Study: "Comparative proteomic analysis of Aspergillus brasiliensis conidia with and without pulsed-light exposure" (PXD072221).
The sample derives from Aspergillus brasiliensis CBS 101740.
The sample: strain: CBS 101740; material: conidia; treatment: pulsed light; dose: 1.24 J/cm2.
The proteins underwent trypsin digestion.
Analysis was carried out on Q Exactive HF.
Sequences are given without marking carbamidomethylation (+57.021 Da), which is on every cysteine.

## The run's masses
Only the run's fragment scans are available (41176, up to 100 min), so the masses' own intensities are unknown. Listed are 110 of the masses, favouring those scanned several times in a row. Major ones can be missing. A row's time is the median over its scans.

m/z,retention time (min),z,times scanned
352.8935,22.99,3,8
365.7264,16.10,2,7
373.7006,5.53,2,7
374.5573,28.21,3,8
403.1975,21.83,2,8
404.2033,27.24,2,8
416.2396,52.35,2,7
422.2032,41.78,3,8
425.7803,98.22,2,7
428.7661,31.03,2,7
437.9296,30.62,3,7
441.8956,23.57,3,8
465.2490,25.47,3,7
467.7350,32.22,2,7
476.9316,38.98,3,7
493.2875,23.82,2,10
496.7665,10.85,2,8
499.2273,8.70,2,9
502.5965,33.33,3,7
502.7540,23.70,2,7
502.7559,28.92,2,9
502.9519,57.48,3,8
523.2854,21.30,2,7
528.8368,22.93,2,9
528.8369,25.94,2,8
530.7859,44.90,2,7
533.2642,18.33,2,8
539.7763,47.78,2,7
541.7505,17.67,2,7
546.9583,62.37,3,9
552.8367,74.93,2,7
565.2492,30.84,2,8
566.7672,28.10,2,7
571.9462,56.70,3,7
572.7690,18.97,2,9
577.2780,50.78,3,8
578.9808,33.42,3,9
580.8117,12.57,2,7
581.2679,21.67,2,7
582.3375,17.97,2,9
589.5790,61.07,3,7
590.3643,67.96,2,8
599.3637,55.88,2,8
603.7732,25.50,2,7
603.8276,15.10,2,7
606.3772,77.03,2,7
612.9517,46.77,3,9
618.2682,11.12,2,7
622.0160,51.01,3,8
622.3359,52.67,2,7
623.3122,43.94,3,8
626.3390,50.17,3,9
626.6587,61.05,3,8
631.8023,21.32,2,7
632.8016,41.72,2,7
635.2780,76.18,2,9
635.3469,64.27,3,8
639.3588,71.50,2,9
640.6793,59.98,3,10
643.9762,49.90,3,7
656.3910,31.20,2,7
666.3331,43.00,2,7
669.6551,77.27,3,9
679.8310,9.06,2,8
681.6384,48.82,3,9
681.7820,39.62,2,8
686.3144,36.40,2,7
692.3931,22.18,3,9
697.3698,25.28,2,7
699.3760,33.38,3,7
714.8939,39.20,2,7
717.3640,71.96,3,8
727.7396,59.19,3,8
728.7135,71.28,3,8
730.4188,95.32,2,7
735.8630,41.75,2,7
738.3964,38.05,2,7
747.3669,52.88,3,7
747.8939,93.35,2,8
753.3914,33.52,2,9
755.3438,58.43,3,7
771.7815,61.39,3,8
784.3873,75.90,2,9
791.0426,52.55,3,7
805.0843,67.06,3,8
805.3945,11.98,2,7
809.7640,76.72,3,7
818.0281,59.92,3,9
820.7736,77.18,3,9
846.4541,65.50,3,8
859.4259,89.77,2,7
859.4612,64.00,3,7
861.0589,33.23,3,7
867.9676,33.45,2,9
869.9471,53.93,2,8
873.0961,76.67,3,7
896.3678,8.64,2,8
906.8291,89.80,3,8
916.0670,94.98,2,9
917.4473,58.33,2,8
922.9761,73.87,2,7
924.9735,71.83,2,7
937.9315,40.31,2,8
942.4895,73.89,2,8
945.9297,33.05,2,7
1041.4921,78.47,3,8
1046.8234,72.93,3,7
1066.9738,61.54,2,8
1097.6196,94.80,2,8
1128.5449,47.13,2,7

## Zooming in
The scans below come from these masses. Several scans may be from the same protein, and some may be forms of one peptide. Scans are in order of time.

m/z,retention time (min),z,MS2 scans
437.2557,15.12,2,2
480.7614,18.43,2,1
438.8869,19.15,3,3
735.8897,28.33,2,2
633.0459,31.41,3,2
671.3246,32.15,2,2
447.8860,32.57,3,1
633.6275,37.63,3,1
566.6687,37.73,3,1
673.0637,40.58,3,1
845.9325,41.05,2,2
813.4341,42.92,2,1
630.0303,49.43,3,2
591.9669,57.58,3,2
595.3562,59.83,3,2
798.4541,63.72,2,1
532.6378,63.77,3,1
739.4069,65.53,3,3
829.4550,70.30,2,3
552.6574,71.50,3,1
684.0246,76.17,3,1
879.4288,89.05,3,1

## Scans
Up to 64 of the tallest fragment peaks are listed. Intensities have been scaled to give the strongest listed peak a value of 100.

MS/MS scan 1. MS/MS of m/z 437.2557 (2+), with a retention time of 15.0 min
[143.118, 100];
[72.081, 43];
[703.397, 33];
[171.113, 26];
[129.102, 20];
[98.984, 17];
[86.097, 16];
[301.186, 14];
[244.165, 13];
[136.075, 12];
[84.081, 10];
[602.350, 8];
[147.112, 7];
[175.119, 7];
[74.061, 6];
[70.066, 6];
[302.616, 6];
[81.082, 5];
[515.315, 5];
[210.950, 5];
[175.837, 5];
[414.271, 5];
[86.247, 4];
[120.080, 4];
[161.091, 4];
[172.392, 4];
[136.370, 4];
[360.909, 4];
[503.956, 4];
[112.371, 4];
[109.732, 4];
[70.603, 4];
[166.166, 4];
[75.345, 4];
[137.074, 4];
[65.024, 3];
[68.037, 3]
What each peak is:
| m/z | ion |
|---|---|
| 70.066 | imm(P) |
| 72.081 | imm(V) |
| 74.061 | imm(T) |
| 84.081 | imm(K-17) |
| 86.097 | imm(L/I) |
| 129.102 | y1-18 |
| 143.118 | a2 |
| 147.112 | y1 |
| 171.113 | b2 |
| 244.165 | y2 |
| 301.186 | y3 |
| 414.271 | y4 |
| 515.315 | y5 |
| 602.350 | y6 |
| 703.397 | y7 |
ID: AVTSTLGPK
Est. probability: 0.99
Other possibilities: none close

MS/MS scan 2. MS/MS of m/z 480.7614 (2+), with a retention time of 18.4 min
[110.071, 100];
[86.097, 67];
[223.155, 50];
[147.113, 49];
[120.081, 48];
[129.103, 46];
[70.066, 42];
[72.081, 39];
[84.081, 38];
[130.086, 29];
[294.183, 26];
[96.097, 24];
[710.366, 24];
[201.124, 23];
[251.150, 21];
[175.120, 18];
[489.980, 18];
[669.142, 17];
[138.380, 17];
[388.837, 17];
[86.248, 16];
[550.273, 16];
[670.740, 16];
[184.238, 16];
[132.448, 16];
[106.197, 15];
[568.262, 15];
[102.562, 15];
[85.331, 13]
What each peak is:
| m/z | ion |
|---|---|
| 72.081 | imm(V) |
| 84.081 | imm(K-17) |
| 86.097 | imm(L/I) |
| 110.071 | imm(H) |
| 120.081 | imm(F) |
| 129.103 | y1-18 |
| 130.086 | y1-17 |
| 147.113 | y1 |
| 223.155 | a2 |
| 251.150 | b2 |
| 294.183 | y2 |
| 568.262 | b5 |
| 710.366 | y6 |
ID: HITESVFK
Est. probability: 0.65
Other possibilities: none close

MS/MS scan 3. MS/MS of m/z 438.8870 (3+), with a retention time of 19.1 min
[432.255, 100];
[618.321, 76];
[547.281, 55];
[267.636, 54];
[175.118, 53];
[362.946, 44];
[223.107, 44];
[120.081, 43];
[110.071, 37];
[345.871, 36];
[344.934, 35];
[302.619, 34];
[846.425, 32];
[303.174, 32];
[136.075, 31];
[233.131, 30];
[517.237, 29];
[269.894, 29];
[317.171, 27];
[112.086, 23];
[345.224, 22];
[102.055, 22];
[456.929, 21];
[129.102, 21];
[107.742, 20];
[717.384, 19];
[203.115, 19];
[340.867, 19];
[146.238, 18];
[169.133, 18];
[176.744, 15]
What each peak is:
| m/z | ion |
|---|---|
| 102.055 | imm(E) |
| 110.071 | imm(H) |
| 112.086 | imm(R-17) |
| 175.118 | y1 |
| 233.131 | a2 |
| 345.224 | y3 |
| 432.255 | y4 |
| 547.281 | y5 |
| 618.321 | y6 |
| 717.384 | y7 |
| 846.425 | y8 |
ID: M[+15.9949]LAHEVADSGLR
Est. probability: 0.99
Other possibilities: none close

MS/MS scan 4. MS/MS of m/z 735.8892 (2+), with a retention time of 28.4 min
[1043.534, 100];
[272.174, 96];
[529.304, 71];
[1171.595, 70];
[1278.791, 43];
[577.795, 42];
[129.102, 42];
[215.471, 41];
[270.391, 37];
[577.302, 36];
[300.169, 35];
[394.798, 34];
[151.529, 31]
What each peak is:
| m/z | ion |
|---|---|
| 272.174 | y2 |
| 529.304 | b5 |
ID: KASIEQQWIDPR
Est. probability: 0.60
Other possibilities: none close

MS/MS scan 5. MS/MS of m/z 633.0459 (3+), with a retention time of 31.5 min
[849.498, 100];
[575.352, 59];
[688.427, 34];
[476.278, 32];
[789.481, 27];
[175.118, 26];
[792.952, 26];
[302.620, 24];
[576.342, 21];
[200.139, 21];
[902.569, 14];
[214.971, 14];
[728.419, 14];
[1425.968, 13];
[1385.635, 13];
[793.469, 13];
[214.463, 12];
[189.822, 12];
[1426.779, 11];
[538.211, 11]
What each peak is:
| m/z | ion |
|---|---|
| 175.118 | y1 |
| 200.139 | b2 |
| 476.278 | y4 |
| 575.352 | y5 |
| 688.427 | y6 |
| 789.481 | y7 |
| 792.952 | y14(2+) |
| 849.498 | y15(2+) |
| 902.569 | y8 |
ID: AKIERPGKDLTIVTLSR
Est. probability: 0.99
Other possibilities: none close

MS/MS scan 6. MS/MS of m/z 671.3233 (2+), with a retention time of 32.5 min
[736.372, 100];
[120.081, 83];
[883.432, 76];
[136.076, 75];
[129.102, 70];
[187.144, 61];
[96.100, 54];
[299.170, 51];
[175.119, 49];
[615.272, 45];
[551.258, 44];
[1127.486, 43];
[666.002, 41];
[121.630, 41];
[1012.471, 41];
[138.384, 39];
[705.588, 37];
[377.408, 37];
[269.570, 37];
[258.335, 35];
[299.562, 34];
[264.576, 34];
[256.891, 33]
What each peak is:
| m/z | ion |
|---|---|
| 120.081 | imm(F) |
| 175.119 | y1 |
| 187.144 | a2 |
| 551.258 | y4 |
| 736.372 | y6 |
| 883.432 | y7 |
| 1012.471 | y8 |
ID: LTDEFGKDFNR
Est. probability: 0.99
Other possibilities: none close

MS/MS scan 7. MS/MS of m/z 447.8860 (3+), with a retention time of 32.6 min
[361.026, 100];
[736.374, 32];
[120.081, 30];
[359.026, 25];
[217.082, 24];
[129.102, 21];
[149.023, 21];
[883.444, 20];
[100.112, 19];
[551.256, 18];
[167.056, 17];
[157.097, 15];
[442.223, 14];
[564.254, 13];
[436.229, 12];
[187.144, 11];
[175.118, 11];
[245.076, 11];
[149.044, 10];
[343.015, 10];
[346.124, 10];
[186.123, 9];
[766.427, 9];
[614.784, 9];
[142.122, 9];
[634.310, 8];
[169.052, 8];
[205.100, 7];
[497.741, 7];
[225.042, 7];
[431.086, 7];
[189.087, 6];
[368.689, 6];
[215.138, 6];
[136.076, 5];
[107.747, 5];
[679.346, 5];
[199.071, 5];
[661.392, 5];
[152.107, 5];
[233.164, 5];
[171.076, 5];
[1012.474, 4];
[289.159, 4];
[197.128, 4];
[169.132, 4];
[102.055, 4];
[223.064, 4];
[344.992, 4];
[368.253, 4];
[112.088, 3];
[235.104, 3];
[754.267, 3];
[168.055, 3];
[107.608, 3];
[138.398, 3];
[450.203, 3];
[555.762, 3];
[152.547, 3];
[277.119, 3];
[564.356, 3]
The same neutral mass as scan 6, in a different charge state and at about the same time. Recurring here: scan 6's y1, y4, y6, y7 and y8.
What each peak is:
| m/z | ion |
|---|---|
| 102.055 | imm(E) |
| 112.088 | imm(R-17) |
| 120.081 | imm(F) |
| 175.118 | y1 |
| 187.144 | a2 |
| 197.128 | b2-18 |
| 215.138 | b2 |
| 289.159 | y2 |
| 346.124 | internal TDE |
| 368.689 | y6(2+) |
| 436.229 | y3 |
| 442.223 | y7(2+) |
| 497.741 | y8-18(2+) |
| 551.256 | y4 |
| 564.254 | y9(2+) |
| 614.784 | y10(2+) |
| 679.346 | y5 |
| 736.374 | y6 |
| 883.444 | y7 |
| 1012.474 | y8 |
ID: LTDEFGKDFNR
Est. probability: 0.99
Other possibilities: none close

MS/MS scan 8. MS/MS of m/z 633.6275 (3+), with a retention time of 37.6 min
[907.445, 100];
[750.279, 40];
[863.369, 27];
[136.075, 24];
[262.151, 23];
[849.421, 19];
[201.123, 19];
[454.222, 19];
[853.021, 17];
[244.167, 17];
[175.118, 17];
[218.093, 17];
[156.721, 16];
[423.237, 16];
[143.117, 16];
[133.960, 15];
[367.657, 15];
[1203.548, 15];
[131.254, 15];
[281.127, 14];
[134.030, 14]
What each peak is:
| m/z | ion |
|---|---|
| 136.075 | imm(Y) |
| 175.118 | y1 |
| 423.237 | y3 |
| 454.222 | y7(2+) |
| 750.279 | b7 |
| 863.369 | b8 |
| 907.445 | y7 |
ID: THYM[+15.9949]SGGIQPCNITFR selected as M+1
Est. probability: 0.85
Other possibilities: none close

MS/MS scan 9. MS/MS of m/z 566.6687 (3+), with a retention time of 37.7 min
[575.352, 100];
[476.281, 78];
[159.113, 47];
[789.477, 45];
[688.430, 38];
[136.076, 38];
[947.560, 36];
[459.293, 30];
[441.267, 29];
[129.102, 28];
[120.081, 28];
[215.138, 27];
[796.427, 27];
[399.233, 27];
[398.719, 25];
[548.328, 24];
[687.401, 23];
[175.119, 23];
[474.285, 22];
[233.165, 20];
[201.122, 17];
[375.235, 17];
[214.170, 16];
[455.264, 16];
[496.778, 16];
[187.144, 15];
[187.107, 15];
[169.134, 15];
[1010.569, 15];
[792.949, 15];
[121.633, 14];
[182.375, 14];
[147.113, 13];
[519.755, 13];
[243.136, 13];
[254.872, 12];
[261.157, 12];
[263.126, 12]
Relative to scan 5, this peptide measures about 199.13 Da lighter. Shared peaks include scan 5's y1, y4, y5, y6, y7 and y14(2+).
What each peak is:
| m/z | ion |
|---|---|
| 175.119 | y1 |
| 201.122 | internal VT |
| 215.138 | a2 |
| 243.136 | b2 |
| 375.235 | y3 |
| 398.719 | b7(2+) |
| 399.233 | b3 |
| 455.264 | b8(2+) |
| 476.281 | y4 |
| 496.778 | b9-18(2+) |
| 575.352 | y5 |
| 688.430 | y6 |
| 789.477 | y7 |
| 792.949 | y14(2+) |
| 796.427 | b7 |
| 1010.569 | b9 |
ID: IERPGKDLTIVTLSR
Est. probability: 0.99
Other possibilities: none close

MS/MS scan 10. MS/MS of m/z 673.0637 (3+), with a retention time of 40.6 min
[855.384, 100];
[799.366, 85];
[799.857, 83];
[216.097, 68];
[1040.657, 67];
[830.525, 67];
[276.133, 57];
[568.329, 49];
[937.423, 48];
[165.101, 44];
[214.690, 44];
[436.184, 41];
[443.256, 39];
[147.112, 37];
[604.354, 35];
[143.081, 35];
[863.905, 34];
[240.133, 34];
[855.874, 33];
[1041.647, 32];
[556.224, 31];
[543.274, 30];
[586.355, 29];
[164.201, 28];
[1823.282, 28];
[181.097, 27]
What each peak is:
| m/z | ion |
|---|---|
| 147.112 | y1 |
| 216.097 | b2 |
| 443.256 | b4 |
| 586.355 | y5-18 |
| 604.354 | y5 |
| 830.525 | y7 |
| 1040.657 | y9 |
ID: SQKVEFEKPLILLSEKK selected as M+1
Est. probability: 0.90
Other possibilities: none close

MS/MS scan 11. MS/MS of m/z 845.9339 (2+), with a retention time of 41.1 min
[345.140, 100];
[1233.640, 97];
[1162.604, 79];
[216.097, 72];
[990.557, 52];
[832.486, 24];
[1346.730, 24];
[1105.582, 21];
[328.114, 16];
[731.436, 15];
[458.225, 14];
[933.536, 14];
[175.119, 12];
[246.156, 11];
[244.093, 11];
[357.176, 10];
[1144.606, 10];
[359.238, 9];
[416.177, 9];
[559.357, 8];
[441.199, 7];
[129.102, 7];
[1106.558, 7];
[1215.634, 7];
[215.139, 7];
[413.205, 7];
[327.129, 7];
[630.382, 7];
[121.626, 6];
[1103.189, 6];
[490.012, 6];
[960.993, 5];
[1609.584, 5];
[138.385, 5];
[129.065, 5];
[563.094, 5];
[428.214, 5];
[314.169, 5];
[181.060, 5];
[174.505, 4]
What each peak is:
| m/z | ion |
|---|---|
| 129.065 | internal AG |
| 175.119 | y1 |
| 216.097 | b2 |
| 244.093 | internal NE |
| 246.156 | y2 |
| 314.169 | internal EIA |
| 327.129 | b3-18 |
| 328.114 | b3-17 |
| 345.140 | b3 |
| 357.176 | internal NEI |
| 359.238 | y3 |
| 428.214 | internal NEIA |
| 441.199 | b4-17 |
| 458.225 | b4 |
| 559.357 | y5 |
| 731.436 | y7 |
| 832.486 | y8 |
| 933.536 | y9 |
| 990.557 | y10 |
| 1105.582 | y11 |
| 1144.606 | y12-18 |
| 1162.604 | y12 |
| 1215.634 | y13-18 |
| 1233.640 | y13 |
| 1346.730 | y14 |
ID: TNEIAGDGTTTATVLAR
Est. probability: 0.99
Other possibilities: none close

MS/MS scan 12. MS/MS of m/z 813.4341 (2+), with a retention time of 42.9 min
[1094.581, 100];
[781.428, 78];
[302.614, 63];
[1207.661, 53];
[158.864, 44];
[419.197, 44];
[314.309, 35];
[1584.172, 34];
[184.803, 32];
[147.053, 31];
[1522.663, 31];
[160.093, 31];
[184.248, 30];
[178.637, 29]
What each peak is:
| m/z | ion |
|---|---|
| 419.197 | b4 |
| 781.428 | precursor-64(2+) |
| 1094.581 | y9 |
| 1207.661 | y10 |
ID: ISAM[+15.9949]IYEETRGVLK
Est. probability: 0.60
Other possibilities: none close

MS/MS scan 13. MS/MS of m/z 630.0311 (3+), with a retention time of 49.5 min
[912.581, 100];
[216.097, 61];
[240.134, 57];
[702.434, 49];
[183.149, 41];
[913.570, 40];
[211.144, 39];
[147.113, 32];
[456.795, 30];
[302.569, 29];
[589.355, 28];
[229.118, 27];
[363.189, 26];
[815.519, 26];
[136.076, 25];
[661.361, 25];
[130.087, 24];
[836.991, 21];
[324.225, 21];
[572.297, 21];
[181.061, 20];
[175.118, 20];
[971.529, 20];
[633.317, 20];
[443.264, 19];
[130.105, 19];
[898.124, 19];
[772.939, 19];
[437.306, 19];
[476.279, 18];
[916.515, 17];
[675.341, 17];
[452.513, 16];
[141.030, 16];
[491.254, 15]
What each peak is:
| m/z | ion |
|---|---|
| 130.087 | y1-17 |
| 147.113 | y1 |
| 183.149 | internal PL-28 |
| 211.144 | internal PL |
| 216.097 | b2 |
| 229.118 | internal VE |
| 363.189 | y3 |
| 443.264 | b4 |
| 456.795 | y8(2+) |
| 476.279 | y4 |
| 572.297 | b5 |
| 589.355 | y5 |
| 702.434 | y6 |
| 772.939 | y13(2+) |
| 815.519 | y7 |
| 836.991 | y14(2+) |
| 912.581 | y8 |
ID: SQKVEFEKPLILLSEK
Est. probability: 0.99
Other possibilities: none close

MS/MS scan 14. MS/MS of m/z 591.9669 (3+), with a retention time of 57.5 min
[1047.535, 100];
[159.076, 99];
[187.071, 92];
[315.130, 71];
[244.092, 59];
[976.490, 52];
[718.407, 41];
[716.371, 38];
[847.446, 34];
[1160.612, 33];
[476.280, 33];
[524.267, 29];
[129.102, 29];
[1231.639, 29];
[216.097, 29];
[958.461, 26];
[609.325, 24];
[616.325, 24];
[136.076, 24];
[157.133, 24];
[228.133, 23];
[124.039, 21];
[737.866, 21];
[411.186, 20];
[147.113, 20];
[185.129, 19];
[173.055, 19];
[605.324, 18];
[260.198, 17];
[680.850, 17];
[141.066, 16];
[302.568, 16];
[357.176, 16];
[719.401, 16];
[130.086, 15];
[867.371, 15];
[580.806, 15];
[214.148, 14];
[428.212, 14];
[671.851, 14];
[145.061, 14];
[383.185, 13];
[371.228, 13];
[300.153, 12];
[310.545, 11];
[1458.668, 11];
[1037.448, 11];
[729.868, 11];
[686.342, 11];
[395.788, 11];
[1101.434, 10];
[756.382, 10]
What each peak is:
| m/z | ion |
|---|---|
| 129.102 | y1-18 |
| 130.086 | y1-17 |
| 147.113 | y1 |
| 157.133 | internal AL-28 |
| 159.076 | a2 |
| 185.129 | internal AL |
| 187.071 | b2 |
| 216.097 | internal NE-28 |
| 228.133 | internal LN |
| 244.092 | internal NE |
| 300.153 | b3 |
| 315.130 | internal NEA |
| 357.176 | internal LNE |
| 428.212 | internal ALNE |
| 476.280 | y4 |
| 524.267 | y9(2+) |
| 580.806 | y10(2+) |
| 605.324 | y5 |
| 616.325 | y11(2+) |
| 671.851 | y12-18(2+) |
| 680.850 | y12(2+) |
| 718.407 | y6 |
| 737.866 | y13(2+) |
| 847.446 | y7 |
| 976.490 | y8 |
| 1047.535 | y9 |
| 1160.612 | y10 |
| 1231.639 | y11 |
ID: DALNEALAEELESNKK
Est. probability: 0.99
Other possibilities: none close

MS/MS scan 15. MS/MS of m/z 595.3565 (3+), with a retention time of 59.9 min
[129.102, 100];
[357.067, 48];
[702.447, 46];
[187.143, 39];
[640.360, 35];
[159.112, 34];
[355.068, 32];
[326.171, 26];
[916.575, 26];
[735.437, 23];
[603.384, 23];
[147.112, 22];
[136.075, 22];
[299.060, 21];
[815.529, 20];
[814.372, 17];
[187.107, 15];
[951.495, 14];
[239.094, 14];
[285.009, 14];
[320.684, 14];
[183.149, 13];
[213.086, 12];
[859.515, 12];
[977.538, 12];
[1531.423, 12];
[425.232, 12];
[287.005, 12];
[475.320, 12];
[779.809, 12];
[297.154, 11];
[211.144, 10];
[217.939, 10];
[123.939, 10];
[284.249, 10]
What each peak is:
| m/z | ion |
|---|---|
| 129.102 | y1-18 |
| 147.112 | y1 |
| 159.112 | a2 |
| 187.107 | b2 |
| 320.684 | b6(2+) |
| 326.171 | internal PLD |
| 475.320 | y4 |
| 603.384 | y5 |
| 640.360 | b6 |
| 702.447 | y6 |
| 815.529 | y7 |
| 916.575 | y8 |
ID: SVKPLDVETIVQSLKK
Est. probability: 0.99
Other possibilities: none close

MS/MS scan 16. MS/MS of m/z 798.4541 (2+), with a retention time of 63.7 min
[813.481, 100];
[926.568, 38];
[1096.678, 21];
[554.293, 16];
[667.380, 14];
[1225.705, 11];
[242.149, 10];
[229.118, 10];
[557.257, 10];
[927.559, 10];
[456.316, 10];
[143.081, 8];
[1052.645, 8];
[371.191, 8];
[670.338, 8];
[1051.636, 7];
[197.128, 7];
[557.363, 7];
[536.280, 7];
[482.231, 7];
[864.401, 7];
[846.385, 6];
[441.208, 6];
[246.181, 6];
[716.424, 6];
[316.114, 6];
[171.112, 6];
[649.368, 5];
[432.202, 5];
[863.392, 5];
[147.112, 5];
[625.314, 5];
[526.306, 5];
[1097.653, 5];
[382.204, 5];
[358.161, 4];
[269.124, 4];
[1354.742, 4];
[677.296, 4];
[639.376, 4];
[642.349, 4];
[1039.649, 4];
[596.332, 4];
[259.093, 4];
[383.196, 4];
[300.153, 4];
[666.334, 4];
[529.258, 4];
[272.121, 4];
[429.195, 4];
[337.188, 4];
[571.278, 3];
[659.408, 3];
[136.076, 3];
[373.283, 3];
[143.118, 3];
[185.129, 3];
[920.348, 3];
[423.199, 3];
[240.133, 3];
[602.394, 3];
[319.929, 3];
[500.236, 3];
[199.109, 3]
What each peak is:
| m/z | ion |
|---|---|
| 143.081 | b2 |
| 143.118 | internal AV-28 |
| 147.112 | y1 |
| 171.112 | internal AV |
| 185.129 | internal AL |
| 229.118 | internal VE |
| 242.149 | b3 |
| 259.093 | internal EE |
| 269.124 | internal PGGG |
| 300.153 | internal AVE |
| 316.114 | internal EEG |
| 358.161 | internal VEE |
| 371.191 | b4 |
| 373.283 | y3 |
| 429.195 | internal AVEE |
| 441.208 | internal PGGGTA |
| 482.231 | b5-18 |
| 500.236 | b5 |
| 529.258 | a6 |
| 557.257 | b6 |
| 602.394 | y6 |
| 642.349 | a7 |
| 659.408 | y7 |
| 670.338 | b7 |
| 716.424 | y8 |
| 813.481 | y9 |
| 926.568 | y10 |
| 1039.649 | y11 |
| 1096.678 | y12 |
| 1225.705 | y13 |
| 1354.742 | y14 |
ID: AAVEEGILPGGGTALLK
Est. probability: 0.99
Other possibilities: none close

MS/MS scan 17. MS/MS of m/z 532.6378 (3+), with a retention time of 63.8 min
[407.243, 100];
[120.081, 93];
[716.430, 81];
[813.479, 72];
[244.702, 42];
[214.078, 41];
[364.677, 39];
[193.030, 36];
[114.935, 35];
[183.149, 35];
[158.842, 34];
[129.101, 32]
What each peak is:
| m/z | ion |
|---|---|
| 129.101 | y1-18 |
| 407.243 | y9(2+) |
| 716.430 | y8 |
| 813.479 | y9 |
ID: AAVEEGILPGGGTALLK
Est. probability: 0.60
Other possibilities: none close

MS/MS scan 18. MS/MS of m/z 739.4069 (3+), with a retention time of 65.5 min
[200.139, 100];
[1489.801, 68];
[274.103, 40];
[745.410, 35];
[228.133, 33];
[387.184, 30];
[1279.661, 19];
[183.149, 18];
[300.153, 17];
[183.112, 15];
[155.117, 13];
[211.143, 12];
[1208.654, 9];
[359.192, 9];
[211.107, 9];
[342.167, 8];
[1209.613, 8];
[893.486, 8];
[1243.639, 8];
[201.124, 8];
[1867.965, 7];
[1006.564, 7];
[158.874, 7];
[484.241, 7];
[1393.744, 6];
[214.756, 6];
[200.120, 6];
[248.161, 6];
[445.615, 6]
What each peak is:
| m/z | ion |
|---|---|
| 183.112 | internal IS-18 |
| 183.149 | internal IP-28 |
| 200.139 | a2 |
| 201.124 | internal IS |
| 211.107 | b2-17 |
| 211.143 | internal IP |
| 228.133 | b2 |
| 248.161 | y2 |
| 274.103 | internal SGE |
| 300.153 | internal GEI |
| 387.184 | internal ISGE |
| 484.241 | internal PIASD |
| 745.410 | y14(2+) |
| 893.486 | y8 |
| 1006.564 | y9 |
| 1208.654 | y11 |
| 1279.661 | y12 |
| 1489.801 | y14 |
ID: NISGEIIPIASDITSKESITK
Est. probability: 0.90
Other possibilities: none close

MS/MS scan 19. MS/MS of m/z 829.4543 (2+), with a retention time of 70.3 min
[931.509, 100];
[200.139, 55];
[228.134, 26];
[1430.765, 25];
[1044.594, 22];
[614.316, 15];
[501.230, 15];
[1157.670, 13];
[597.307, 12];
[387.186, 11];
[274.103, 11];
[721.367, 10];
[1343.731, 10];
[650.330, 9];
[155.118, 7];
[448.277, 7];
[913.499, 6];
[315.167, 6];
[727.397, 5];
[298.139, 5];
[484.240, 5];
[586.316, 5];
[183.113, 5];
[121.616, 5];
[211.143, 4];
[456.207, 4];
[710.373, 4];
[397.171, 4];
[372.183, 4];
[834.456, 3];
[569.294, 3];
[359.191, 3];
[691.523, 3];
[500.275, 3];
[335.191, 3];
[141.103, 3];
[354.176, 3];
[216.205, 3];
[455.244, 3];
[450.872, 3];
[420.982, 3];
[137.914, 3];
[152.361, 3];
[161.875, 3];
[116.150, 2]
Compared with scan 18, the neutral mass is about 558.30 Da lighter. The peaks in common include scan 18's b2. Shifted by that mass: scan 18's y12 to 721.367 (y7 here), y14 to 931.509 (y9 here).
What each peak is:
| m/z | ion |
|---|---|
| 200.139 | a2 |
| 211.143 | internal IP |
| 228.134 | b2 |
| 274.103 | internal SGE |
| 298.139 | b3-17 |
| 315.167 | b3 |
| 335.191 | y3 |
| 354.176 | b4-18 |
| 372.183 | b4 |
| 387.186 | internal ISGE |
| 448.277 | y4 |
| 484.240 | internal PIASD |
| 501.230 | b5 |
| 586.316 | a6 |
| 614.316 | b6 |
| 650.330 | y6 |
| 710.373 | b7-17 |
| 721.367 | y7 |
| 727.397 | b7 |
| 834.456 | y8 |
| 913.499 | y9-18 |
| 931.509 | y9 |
| 1044.594 | y10 |
| 1157.670 | y11 |
| 1343.731 | y13 |
| 1430.765 | y14 |
ID: NISGEIIPIASDITSK
Est. probability: 0.99
Other possibilities: none close

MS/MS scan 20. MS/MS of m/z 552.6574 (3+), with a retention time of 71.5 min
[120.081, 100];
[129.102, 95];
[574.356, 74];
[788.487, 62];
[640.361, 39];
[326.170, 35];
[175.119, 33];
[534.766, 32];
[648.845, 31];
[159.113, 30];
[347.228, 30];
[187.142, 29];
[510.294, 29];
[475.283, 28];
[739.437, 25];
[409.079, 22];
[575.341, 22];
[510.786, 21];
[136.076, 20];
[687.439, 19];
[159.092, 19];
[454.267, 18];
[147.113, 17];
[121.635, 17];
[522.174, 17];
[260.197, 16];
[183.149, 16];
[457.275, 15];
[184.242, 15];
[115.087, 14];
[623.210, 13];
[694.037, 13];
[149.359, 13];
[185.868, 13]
Compared with scan 15, this peptide measures about 128.10 Da lighter. The peaks in common include scan 15's b6 and y1. Shifted by that mass: that scan's y4 to 347.228 (y3 here), y5 to 475.283 (y4 here), y6 to 574.356 (y5 here), y7 to 687.439 (y6 here), y8 to 788.487 (y7 here).
What each peak is:
| m/z | ion |
|---|---|
| 129.102 | y1-18 |
| 147.113 | y1 |
| 159.113 | a2 |
| 260.197 | y2 |
| 326.170 | internal PLD |
| 347.228 | y3 |
| 454.267 | internal KPLD |
| 457.275 | y4-18 |
| 475.283 | y4 |
| 574.356 | y5 |
| 640.361 | b6 |
| 687.439 | y6 |
| 739.437 | b7 |
| 788.487 | y7 |
ID: SVKPLDVETIVQSLK
Est. probability: 0.99
Other possibilities: none close

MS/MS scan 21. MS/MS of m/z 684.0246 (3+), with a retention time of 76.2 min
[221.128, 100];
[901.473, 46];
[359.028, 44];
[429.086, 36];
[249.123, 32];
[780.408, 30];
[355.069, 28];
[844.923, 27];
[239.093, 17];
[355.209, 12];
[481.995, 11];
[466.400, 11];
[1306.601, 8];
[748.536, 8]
What each peak is:
| m/z | ion |
|---|---|
| 221.128 | a2 |
| 249.123 | b2 |
| 355.209 | y3 |
| 780.408 | y14(2+) |
| 844.923 | y15(2+) |
| 901.473 | y16(2+) |
ID: TFLEGVIRDAVTYTEHAK
Est. probability: 0.60
Other possibilities: none close

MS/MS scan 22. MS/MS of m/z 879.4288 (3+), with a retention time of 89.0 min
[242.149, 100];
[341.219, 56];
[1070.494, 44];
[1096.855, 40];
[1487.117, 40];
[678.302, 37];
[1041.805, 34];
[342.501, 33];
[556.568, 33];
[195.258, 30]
What each peak is:
| m/z | ion |
|---|---|
| 242.149 | b3 |
| 341.219 | b4 |
| 1070.494 | y9 |
ID: AIGVALFGAGFAMEVMADAQLEMHR selected as M+1
Est. probability: 0.55
Other possibilities: AIGVALFGAGFAMEVMADAQ[+0.9840]LEMHR (0.05)
Either deamidation, or the instrument picked a heavier isotope.

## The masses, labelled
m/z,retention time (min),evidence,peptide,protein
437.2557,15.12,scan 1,AVTSTLGPK,Heat shock protein 60 (A0A1L9U6L5)
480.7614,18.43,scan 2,HITESVFK (uncertain),"116 kDa U5 small nuclear ribonucleoprotein component (A0A1L9UIM7), if the peptide is right"
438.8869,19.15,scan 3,M[+15.9949]LAHEVADSGLR,Uncharacterized protein (A0A1L9U4Y3)
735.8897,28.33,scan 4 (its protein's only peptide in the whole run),KASIEQQWIDPR (uncertain),"Septin-type G domain-containing protein (A0A1L9UCF7), if the peptide is right (rests on one peptide)"
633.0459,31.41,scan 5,AKIERPGKDLTIVTLSR,Pyruvate dehydrogenase E1 component subunit beta (A0A1L9UUK3)
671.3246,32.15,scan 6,LTDEFGKDFNR,Heat shock protein 60 (A0A1L9U6L5)
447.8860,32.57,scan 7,LTDEFGKDFNR,Heat shock protein 60 (A0A1L9U6L5)
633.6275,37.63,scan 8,THYM[+15.9949]SGGIQPCNITFR selected as M+1,Pyruvate dehydrogenase E1 component subunit beta (A0A1L9UUK3)
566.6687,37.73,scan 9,IERPGKDLTIVTLSR,Pyruvate dehydrogenase E1 component subunit beta (A0A1L9UUK3)
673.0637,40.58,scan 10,SQKVEFEKPLILLSEKK selected as M+1,Heat shock protein 60 (A0A1L9U6L5)
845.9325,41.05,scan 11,TNEIAGDGTTTATVLAR,Heat shock protein 60 (A0A1L9U6L5)
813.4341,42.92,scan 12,ISAM[+15.9949]IYEETRGVLK (uncertain),"Histone H4 (A0A1L9UPB4), if the peptide is right"
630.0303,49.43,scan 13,SQKVEFEKPLILLSEK,Heat shock protein 60 (A0A1L9U6L5)
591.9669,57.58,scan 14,DALNEALAEELESNKK,Pyruvate dehydrogenase E1 component subunit beta (A0A1L9UUK3)
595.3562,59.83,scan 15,SVKPLDVETIVQSLKK,Pyruvate dehydrogenase E1 component subunit beta (A0A1L9UUK3)
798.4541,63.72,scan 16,AAVEEGILPGGGTALLK,Heat shock protein 60 (A0A1L9U6L5)
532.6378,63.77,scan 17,AAVEEGILPGGGTALLK (uncertain),"Heat shock protein 60 (A0A1L9U6L5), if the peptide is right"
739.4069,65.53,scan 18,NISGEIIPIASDITSKESITK,Uncharacterized protein (A0A1L9U4Y3)
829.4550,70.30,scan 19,NISGEIIPIASDITSK,Uncharacterized protein (A0A1L9U4Y3)
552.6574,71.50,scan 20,SVKPLDVETIVQSLK,Pyruvate dehydrogenase E1 component subunit beta (A0A1L9UUK3)
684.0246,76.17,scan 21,TFLEGVIRDAVTYTEHAK (uncertain),"Histone H4 (A0A1L9UPB4), if the peptide is right"
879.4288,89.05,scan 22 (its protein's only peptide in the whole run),AIGVALFGAGFAMEVMADAQLEMHR selected as M+1 (uncertain),"Steroid 5-alpha reductase C-terminal domain-containing protein (A0A1L9UAY7), if the peptide is right (rests on one peptide)"

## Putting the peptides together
- Scans 1, 6, 7, 10, 11, 13 and 16: 6 peptides of Heat shock protein 60 (ASPBRDRAFT_47855, A0A1L9U6L5). These scans cover residues 58-66, 113-129, 242-258, 438-454 and 503-513 of its 587 residues. Scan 17 may belong here too.
- Scans 3, 18 and 19: 3 peptides of Uncharacterized protein (ASPBRDRAFT_137436, A0A1L9U4Y3). These scans cover residues 66-86 and 204-215 of its 294 residues.
- Scans 5, 8, 9, 14, 15 and 20: 6 peptides of Pyruvate dehydrogenase E1 component subunit beta (ASPBRDRAFT_119327, A0A1L9UUK3). These scans cover residues 55-70, 148-163, 246-262 and 289-304 of its 377 residues.